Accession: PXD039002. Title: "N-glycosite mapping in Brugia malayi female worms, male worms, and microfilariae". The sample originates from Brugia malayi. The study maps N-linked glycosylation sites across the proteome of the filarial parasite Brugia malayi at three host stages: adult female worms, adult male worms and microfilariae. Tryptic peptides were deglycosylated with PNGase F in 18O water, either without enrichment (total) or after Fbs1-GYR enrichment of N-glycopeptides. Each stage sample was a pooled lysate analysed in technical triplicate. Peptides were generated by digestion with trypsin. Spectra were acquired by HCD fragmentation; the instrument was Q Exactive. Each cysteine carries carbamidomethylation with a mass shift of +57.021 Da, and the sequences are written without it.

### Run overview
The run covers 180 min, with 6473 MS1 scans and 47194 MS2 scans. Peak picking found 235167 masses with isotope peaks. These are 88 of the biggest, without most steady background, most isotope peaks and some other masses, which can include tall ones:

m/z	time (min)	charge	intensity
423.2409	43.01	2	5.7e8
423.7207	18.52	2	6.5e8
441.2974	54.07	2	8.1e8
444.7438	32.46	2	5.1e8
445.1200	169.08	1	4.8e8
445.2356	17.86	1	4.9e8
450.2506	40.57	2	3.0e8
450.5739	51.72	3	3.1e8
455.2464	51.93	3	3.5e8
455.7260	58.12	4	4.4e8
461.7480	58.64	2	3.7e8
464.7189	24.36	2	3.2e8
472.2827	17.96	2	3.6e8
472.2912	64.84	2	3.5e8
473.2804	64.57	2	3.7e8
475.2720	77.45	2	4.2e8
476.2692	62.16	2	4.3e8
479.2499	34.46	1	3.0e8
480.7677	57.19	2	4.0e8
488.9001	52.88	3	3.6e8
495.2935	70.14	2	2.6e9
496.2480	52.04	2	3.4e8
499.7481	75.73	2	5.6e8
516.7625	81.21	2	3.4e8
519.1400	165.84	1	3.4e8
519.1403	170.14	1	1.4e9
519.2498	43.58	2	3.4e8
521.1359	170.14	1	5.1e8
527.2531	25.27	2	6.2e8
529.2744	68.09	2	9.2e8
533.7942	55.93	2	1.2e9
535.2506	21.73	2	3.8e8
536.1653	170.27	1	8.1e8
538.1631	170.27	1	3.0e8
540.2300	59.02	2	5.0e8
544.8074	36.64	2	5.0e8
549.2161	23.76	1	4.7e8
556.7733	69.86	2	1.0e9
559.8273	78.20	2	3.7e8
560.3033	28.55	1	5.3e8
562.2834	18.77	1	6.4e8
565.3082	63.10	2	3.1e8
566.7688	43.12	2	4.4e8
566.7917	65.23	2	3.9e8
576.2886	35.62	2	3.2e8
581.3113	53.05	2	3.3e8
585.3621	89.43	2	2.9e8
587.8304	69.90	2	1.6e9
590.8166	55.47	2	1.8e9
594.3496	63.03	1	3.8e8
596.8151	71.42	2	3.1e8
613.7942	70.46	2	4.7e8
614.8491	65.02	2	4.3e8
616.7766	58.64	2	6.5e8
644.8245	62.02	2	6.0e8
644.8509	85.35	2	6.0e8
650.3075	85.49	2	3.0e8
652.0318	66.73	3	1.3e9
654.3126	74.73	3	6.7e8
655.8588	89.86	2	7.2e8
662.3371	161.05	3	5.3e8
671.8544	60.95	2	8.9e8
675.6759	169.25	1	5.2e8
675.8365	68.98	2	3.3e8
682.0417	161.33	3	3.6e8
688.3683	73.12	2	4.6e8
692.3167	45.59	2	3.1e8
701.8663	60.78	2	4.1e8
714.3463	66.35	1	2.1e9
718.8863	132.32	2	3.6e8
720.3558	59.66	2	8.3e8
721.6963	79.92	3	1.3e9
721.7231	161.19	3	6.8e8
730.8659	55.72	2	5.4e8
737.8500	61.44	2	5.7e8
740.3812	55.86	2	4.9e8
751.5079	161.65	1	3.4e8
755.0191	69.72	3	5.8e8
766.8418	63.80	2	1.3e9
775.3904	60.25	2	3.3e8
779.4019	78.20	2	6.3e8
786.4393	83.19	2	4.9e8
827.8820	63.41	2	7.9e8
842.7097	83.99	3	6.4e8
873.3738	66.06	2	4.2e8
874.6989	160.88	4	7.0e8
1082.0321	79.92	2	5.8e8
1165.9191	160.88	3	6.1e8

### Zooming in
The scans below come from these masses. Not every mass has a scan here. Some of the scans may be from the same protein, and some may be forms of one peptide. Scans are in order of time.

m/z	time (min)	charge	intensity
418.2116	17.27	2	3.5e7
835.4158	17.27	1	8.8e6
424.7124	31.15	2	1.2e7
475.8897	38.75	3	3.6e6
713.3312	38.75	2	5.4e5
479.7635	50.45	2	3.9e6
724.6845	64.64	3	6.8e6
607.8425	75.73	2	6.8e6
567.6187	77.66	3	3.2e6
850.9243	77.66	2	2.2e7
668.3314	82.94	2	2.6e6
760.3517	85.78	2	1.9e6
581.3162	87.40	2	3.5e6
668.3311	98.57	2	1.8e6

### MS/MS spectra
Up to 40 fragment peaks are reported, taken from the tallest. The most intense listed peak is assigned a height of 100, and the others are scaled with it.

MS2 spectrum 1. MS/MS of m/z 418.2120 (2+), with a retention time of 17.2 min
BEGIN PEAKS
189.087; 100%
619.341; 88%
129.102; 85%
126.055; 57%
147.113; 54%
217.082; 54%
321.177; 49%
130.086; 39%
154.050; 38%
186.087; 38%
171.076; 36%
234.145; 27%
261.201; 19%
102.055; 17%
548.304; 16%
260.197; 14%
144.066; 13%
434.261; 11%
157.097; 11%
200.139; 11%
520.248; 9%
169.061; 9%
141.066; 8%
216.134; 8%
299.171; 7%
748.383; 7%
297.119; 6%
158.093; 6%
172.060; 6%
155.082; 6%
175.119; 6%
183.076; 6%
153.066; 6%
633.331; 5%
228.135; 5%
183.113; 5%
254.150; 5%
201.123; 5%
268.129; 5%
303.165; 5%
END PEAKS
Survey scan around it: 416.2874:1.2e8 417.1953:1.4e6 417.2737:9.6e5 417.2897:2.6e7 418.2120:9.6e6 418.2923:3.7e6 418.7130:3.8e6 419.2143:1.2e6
Call: SEANISSK (confidence 99%)
Fragment annotation:
m/z 189.087: a2
m/z 619.341: y6
m/z 129.102: y1-H2O
m/z 147.113: y1
m/z 217.082: b2
m/z 321.177: y3
m/z 130.086: y1-NH3
m/z 186.087: int AN
m/z 234.145: y2
m/z 102.055: immonium E
m/z 548.304: y5
m/z 434.261: y4
m/z 200.139: int NI-CO
m/z 216.134: y2-H2O
m/z 299.171: int ANI
m/z 748.383: y7
m/z 158.093: int AN-CO
m/z 228.135: int NI
m/z 183.113: int IS-H2O
m/z 201.123: int IS
m/z 303.165: y3-H2O

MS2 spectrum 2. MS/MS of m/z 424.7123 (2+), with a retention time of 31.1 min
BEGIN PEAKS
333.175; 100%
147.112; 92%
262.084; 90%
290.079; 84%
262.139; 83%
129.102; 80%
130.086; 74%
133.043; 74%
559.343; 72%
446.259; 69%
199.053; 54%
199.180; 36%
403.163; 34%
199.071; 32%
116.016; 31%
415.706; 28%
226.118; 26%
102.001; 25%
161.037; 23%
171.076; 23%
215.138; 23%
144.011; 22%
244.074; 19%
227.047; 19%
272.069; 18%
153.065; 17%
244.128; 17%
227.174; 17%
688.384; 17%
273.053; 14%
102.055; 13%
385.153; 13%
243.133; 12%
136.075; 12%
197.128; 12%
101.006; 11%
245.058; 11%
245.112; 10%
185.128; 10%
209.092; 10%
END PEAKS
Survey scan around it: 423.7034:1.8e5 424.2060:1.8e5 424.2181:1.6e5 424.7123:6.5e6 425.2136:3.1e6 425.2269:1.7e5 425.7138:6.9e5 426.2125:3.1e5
Call: CEIIADK (confidence 99%)
Fragment annotation:
m/z 333.175: y3
m/z 147.112: y1
m/z 262.084: a2
m/z 290.079: b2
m/z 262.139: y2
m/z 129.102: y1-H2O
m/z 130.086: y1-NH3
m/z 133.043: a1
m/z 559.343: y5
m/z 446.259: y4
m/z 199.180: int II-CO
m/z 403.163: b3
m/z 415.706: precursor-H2O++
m/z 215.138: int EI-CO
m/z 272.069: b2-H2O
m/z 244.128: y2-H2O
m/z 227.174: int II
m/z 688.384: y6
m/z 102.055: immonium E
m/z 385.153: b3-H2O
m/z 243.133: int EI
m/z 245.112: y2-NH3
m/z 185.128: int IA

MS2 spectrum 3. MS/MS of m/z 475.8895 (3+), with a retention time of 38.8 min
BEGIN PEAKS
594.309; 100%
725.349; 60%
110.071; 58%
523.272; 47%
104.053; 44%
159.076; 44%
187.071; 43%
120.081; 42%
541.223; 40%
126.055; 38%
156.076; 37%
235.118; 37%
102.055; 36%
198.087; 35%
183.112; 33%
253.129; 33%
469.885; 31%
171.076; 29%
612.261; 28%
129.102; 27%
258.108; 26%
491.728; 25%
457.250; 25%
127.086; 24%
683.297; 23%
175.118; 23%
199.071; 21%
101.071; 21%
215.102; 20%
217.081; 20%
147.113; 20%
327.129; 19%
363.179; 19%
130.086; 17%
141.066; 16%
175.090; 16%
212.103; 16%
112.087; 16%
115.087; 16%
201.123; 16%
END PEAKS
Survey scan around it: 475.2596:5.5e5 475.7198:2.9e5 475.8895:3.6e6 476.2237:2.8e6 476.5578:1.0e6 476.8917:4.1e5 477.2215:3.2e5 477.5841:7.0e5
Call: QSEVDAAMANRPH (confidence 99%)
Fragment annotation:
m/z 594.309: y5
m/z 725.349: y6
m/z 110.071: immonium H
m/z 523.272: y4
m/z 104.053: immonium M
m/z 159.076: int DA-CO
m/z 187.071: int DA
m/z 541.223: b5-H2O
m/z 156.076: y1
m/z 235.118: y2-H2O
m/z 102.055: immonium E
m/z 198.087: b2-H2O
m/z 253.129: y2
m/z 469.885: precursor-H2O+++
m/z 612.261: b6-H2O
m/z 258.108: int DAA
m/z 491.728: y9++
m/z 683.297: b7-H2O
m/z 199.071: b2-NH3
m/z 101.071: a1
m/z 215.102: int VD
m/z 217.081: int SE
m/z 327.129: b3-H2O
m/z 363.179: y6++
m/z 112.087: immonium R-NH3

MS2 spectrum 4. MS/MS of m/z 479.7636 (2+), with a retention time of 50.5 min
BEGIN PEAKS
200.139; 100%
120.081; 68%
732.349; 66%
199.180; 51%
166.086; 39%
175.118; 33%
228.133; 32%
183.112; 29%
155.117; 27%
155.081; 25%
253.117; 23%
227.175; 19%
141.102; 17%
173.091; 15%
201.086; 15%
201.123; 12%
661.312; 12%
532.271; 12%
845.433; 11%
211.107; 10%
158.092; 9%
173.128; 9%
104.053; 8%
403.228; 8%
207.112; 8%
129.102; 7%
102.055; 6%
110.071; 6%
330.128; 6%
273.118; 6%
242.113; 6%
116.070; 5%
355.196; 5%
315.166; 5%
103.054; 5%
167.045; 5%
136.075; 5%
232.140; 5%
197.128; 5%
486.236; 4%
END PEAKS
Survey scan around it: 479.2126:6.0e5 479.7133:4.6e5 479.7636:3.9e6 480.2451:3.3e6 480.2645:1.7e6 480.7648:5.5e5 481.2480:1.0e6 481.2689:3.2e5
Call: LLAEELDR (confidence 99%)
Fragment annotation:
m/z 732.349: y6
m/z 199.180: a2
m/z 175.118: y1
m/z 227.175: b2
m/z 661.312: y5
m/z 532.271: y4
m/z 845.433: y7
m/z 158.092: y1-NH3
m/z 403.228: y3
m/z 102.055: immonium E
m/z 330.128: int AEE
m/z 273.118: y2-NH3

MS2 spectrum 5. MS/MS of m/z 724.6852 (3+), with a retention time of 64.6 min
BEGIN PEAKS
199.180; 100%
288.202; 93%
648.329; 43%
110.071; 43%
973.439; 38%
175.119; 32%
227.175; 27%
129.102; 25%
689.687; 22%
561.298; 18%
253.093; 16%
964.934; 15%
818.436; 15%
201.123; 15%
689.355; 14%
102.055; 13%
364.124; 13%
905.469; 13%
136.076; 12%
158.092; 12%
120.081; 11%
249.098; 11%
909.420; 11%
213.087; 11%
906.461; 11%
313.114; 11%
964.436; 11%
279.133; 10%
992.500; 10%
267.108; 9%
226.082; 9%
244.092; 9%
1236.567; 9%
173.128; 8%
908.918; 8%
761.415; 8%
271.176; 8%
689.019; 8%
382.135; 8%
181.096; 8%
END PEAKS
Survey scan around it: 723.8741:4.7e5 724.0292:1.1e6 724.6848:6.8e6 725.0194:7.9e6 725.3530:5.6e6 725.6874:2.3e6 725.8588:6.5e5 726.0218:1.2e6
Call: LIENSIEHDESSGLSSADLR (confidence 99%)
Fragment annotation:
m/z 199.180: a2
m/z 288.202: y2
m/z 648.329: y6
m/z 110.071: immonium H
m/z 973.439: y18++
m/z 175.119: y1
m/z 227.175: b2
m/z 561.298: y5
m/z 253.093: int HD
m/z 964.934: y18-NH3++
m/z 818.436: y8
m/z 201.123: int SI
m/z 102.055: immonium E
m/z 364.124: int EHD-H2O
m/z 905.469: y9
m/z 158.092: y1-NH3
m/z 249.098: int EH-H2O
m/z 909.420: y17++ 13C
m/z 964.436: y18-H2O++
m/z 992.500: y10
m/z 267.108: int EH
m/z 226.082: int EN-H2O
m/z 244.092: int EN
m/z 1236.567: y12
m/z 173.128: int SI-CO
m/z 908.918: y17++
m/z 761.415: y7
m/z 271.176: y2-NH3
m/z 382.135: int EHD

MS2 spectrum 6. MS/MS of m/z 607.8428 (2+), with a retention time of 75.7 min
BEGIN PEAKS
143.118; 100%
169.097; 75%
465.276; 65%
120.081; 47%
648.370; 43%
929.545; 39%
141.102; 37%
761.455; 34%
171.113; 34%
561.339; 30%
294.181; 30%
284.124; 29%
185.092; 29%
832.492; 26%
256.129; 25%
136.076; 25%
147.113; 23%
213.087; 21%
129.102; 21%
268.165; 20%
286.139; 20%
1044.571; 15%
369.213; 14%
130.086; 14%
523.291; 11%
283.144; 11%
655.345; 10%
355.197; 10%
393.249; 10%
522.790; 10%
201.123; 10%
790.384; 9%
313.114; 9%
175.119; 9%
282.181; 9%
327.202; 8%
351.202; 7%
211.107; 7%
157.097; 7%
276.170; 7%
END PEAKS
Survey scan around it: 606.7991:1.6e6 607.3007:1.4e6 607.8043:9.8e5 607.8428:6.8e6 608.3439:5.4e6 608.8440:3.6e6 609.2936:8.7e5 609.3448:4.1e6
Call: GIDPALSPAVFK (confidence 99%)
Fragment annotation:
m/z 143.118: a2
m/z 169.097: int PA
m/z 465.276: y9++
m/z 120.081: immonium F
m/z 648.370: y6
m/z 929.545: y9
m/z 141.102: int PA-CO
m/z 761.455: y7
m/z 171.113: b2
m/z 561.339: y5
m/z 294.181: y2
m/z 284.124: int DPA
m/z 185.092: int SP
m/z 832.492: y8
m/z 256.129: int SPA
m/z 147.113: y1
m/z 213.087: int DP
m/z 129.102: y1-H2O
m/z 268.165: int PAV
m/z 286.139: b3
m/z 1044.571: y10
m/z 369.213: int PALS
m/z 130.086: y1-NH3
m/z 523.291: y10++ 13C
m/z 355.197: int SPAV
m/z 393.249: y3
m/z 522.790: y10++
m/z 201.123: int LS
m/z 282.181: int PAL
m/z 157.097: int SP-CO
m/z 276.170: y2-H2O

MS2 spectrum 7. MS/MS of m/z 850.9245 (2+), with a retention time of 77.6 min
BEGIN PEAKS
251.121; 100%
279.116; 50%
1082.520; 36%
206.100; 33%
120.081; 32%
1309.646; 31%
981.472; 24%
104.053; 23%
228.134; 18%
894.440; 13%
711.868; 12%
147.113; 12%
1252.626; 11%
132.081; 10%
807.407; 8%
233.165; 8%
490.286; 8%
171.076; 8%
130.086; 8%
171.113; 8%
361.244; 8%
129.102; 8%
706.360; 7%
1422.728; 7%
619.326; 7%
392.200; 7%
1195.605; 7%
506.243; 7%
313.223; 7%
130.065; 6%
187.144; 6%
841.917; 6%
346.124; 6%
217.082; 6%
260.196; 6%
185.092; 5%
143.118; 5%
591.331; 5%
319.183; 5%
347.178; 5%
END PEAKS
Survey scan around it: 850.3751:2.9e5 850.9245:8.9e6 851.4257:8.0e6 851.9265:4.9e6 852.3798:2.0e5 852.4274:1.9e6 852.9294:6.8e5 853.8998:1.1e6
Call: MFIGGLTSSTTDETLK (confidence 99%)
Fragment annotation:
m/z 251.121: a2
m/z 279.116: b2
m/z 1082.520: y10
m/z 120.081: immonium F
m/z 1309.646: y13
m/z 981.472: y9
m/z 104.053: immonium M
m/z 228.134: int IGG
m/z 894.440: b9
m/z 711.868: y14++
m/z 147.113: y1
m/z 1252.626: y12
m/z 807.407: b8
m/z 490.286: y4
m/z 130.086: y1-NH3
m/z 171.113: int IG
m/z 361.244: y3
m/z 129.102: y1-H2O
m/z 706.360: y6
m/z 1422.728: y14
m/z 619.326: b6
m/z 392.200: b3
m/z 1195.605: y11
m/z 506.243: b5
m/z 841.917: precursor-H2O++
m/z 346.124: int TDE
m/z 217.082: int TD
m/z 260.196: y2
m/z 143.118: int IG-CO
m/z 591.331: a6

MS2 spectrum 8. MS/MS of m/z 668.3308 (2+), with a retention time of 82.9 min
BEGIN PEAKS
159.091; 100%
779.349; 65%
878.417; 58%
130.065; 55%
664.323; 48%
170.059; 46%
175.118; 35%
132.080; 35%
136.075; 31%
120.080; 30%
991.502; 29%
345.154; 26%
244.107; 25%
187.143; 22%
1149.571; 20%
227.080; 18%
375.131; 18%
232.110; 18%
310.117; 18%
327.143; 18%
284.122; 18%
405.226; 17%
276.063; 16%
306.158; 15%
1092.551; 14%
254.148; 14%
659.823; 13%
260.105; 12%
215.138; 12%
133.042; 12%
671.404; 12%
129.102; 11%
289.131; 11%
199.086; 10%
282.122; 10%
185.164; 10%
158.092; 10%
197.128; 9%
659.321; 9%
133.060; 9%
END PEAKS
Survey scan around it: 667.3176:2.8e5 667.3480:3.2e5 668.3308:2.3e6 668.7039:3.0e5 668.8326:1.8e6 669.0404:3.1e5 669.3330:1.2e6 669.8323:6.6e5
Call: WGTLVDCVVMR (confidence 99%)
Fragment annotation:
m/z 159.091: immonium W
m/z 779.349: y6
m/z 878.417: y7
m/z 664.323: y5
m/z 175.118: y1
m/z 991.502: y8
m/z 345.154: b3
m/z 244.107: b2
m/z 187.143: int TL-CO
m/z 1149.571: y10
m/z 375.131: int VDC
m/z 232.110: int CV-CO
m/z 327.143: b3-H2O
m/z 405.226: y3
m/z 276.063: int DC
m/z 306.158: y2
m/z 1092.551: y9
m/z 659.823: precursor-H2O++ 13C
m/z 260.105: int CV
m/z 215.138: int TL
m/z 133.042: immonium C(cam)
m/z 289.131: y2-NH3
m/z 158.092: y1-NH3
m/z 197.128: int TL-H2O
m/z 659.321: precursor-H2O++

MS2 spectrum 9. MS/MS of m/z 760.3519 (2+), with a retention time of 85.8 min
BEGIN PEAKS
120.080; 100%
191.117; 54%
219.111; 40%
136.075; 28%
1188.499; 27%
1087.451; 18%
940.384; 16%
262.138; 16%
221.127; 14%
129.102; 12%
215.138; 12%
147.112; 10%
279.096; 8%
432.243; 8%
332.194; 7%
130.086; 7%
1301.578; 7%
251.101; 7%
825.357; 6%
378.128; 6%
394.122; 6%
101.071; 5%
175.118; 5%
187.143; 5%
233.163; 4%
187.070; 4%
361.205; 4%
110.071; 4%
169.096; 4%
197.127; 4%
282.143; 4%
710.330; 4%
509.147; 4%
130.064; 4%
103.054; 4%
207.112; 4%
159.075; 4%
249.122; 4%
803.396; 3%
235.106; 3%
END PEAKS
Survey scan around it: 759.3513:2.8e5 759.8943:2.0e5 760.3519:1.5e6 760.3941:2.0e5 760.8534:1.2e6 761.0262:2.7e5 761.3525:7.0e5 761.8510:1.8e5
Call: AFITFDDYDAVDK (confidence 99%)
Fragment annotation:
m/z 120.080: immonium F
m/z 191.117: a2
m/z 219.111: b2
m/z 136.075: immonium Y
m/z 1188.499: y10
m/z 1087.451: y9
m/z 940.384: y8
m/z 262.138: y2
m/z 221.127: int TF-CO
m/z 129.102: y1-H2O
m/z 215.138: int IT
m/z 147.112: y1
m/z 279.096: int DY
m/z 432.243: y4
m/z 332.194: b3
m/z 130.086: y1-NH3
m/z 1301.578: y11
m/z 251.101: int DY-CO
m/z 825.357: y7
m/z 378.128: int FDD
m/z 394.122: int DDY
m/z 187.143: int IT-CO
m/z 187.070: int DA
m/z 361.205: y3
m/z 197.127: int IT-H2O
m/z 710.330: y6
m/z 509.147: int DDYD
m/z 159.075: int DA-CO
m/z 249.122: int TF

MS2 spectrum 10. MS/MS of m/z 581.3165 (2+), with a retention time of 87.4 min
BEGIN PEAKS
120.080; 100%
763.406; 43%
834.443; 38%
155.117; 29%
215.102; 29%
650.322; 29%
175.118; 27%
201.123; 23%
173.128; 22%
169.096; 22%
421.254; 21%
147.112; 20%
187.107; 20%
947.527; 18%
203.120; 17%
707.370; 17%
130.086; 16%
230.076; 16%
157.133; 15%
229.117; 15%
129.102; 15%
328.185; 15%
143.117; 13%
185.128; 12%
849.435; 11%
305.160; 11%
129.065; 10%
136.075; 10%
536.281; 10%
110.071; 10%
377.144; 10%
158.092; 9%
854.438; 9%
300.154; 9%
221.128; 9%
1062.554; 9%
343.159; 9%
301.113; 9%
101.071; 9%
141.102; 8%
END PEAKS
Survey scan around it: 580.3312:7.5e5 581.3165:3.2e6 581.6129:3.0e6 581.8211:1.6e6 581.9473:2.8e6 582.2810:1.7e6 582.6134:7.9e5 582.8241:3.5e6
Call: VDLALNDVFR (confidence 99%)
Fragment annotation:
m/z 120.080: immonium F
m/z 763.406: y6
m/z 834.443: y7
m/z 215.102: b2
m/z 650.322: y5
m/z 175.118: y1
m/z 201.123: int DL-CO
m/z 421.254: y3
m/z 187.107: a2
m/z 947.527: y8
m/z 230.076: int ND
m/z 157.133: int LA-CO
m/z 229.117: int DL
m/z 328.185: b3
m/z 185.128: int LA
m/z 305.160: y2-NH3
m/z 536.281: y4
m/z 158.092: y1-NH3
m/z 300.154: int DLA
m/z 1062.554: y9
m/z 343.159: int LND

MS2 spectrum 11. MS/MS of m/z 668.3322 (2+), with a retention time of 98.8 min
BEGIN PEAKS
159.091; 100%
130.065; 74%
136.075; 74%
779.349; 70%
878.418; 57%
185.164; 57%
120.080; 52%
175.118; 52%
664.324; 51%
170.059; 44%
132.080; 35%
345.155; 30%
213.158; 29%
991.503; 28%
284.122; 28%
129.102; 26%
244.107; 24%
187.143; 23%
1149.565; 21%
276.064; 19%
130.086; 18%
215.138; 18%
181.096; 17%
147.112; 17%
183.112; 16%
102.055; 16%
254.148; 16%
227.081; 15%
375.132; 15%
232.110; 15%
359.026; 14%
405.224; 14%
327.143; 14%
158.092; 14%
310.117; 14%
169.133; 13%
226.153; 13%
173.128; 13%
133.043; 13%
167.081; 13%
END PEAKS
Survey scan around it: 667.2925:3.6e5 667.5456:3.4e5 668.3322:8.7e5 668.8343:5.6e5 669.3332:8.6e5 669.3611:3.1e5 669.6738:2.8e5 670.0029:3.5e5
Same precursor as scan 8, but 16 min later. The peaks in common include scan 8's b3, y1, y3, y5, y6, y7, y8 and y10.
Call: WGTLVDCVVMR (confidence 99%)
Fragment annotation:
m/z 159.091: immonium W
m/z 779.349: y6
m/z 878.418: y7
m/z 175.118: y1
m/z 664.324: y5
m/z 345.155: b3
m/z 991.503: y8
m/z 244.107: b2
m/z 1149.565: y10
m/z 375.132: int VDC
m/z 405.224: y3
m/z 327.143: b3-H2O
m/z 158.092: y1-NH3
m/z 133.043: immonium C(cam)

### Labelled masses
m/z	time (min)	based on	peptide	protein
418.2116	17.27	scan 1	SEANISSK	Bma-hrp-1.2
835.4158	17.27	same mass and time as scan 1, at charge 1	SEANISSK	Bma-hrp-1.2
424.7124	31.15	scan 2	CEIIADK	Bma-hrp-1.2
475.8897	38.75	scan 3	QSEVDAAMANRPH	Bma-hrp-1.2
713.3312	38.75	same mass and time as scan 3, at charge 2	QSEVDAAMANRPH	Bma-hrp-1.2
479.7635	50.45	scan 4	LLAEELDR	bma-npp-13
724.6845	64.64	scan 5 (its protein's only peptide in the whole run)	LIENSIEHDESSGLSSADLR	bma-unc-64.2 (rests on one peptide)
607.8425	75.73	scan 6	GIDPALSPAVFK	bma-npp-13
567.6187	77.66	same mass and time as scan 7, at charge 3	MFIGGLTSSTTDETLK	Bma-hrp-1.2
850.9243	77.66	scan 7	MFIGGLTSSTTDETLK	Bma-hrp-1.2
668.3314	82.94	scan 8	WGTLVDCVVMR	Bma-hrp-1.2
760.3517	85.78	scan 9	AFITFDDYDAVDK	Bma-hrp-1.2
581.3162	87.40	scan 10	VDLALNDVFR	bma-npp-13
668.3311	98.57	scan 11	WGTLVDCVVMR	Bma-hrp-1.2

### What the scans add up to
- Scans 1, 2, 3, 7, 8, 9 and 11: 6 peptides of Bm4012, isoform c (Bma-hrp-1.2, A0A0K0JCT4). These scans cover residues 23-38, 44-54, 72-84, 105-112, 141-147 and 156-168 of its 344 residues.
- Scans 4, 6 and 10: 3 peptides of Nuclear pore protein (bma-npp-13, A0A0K0JN01). These scans cover residues 35-44, 404-415 and 732-739 of its 781 residues.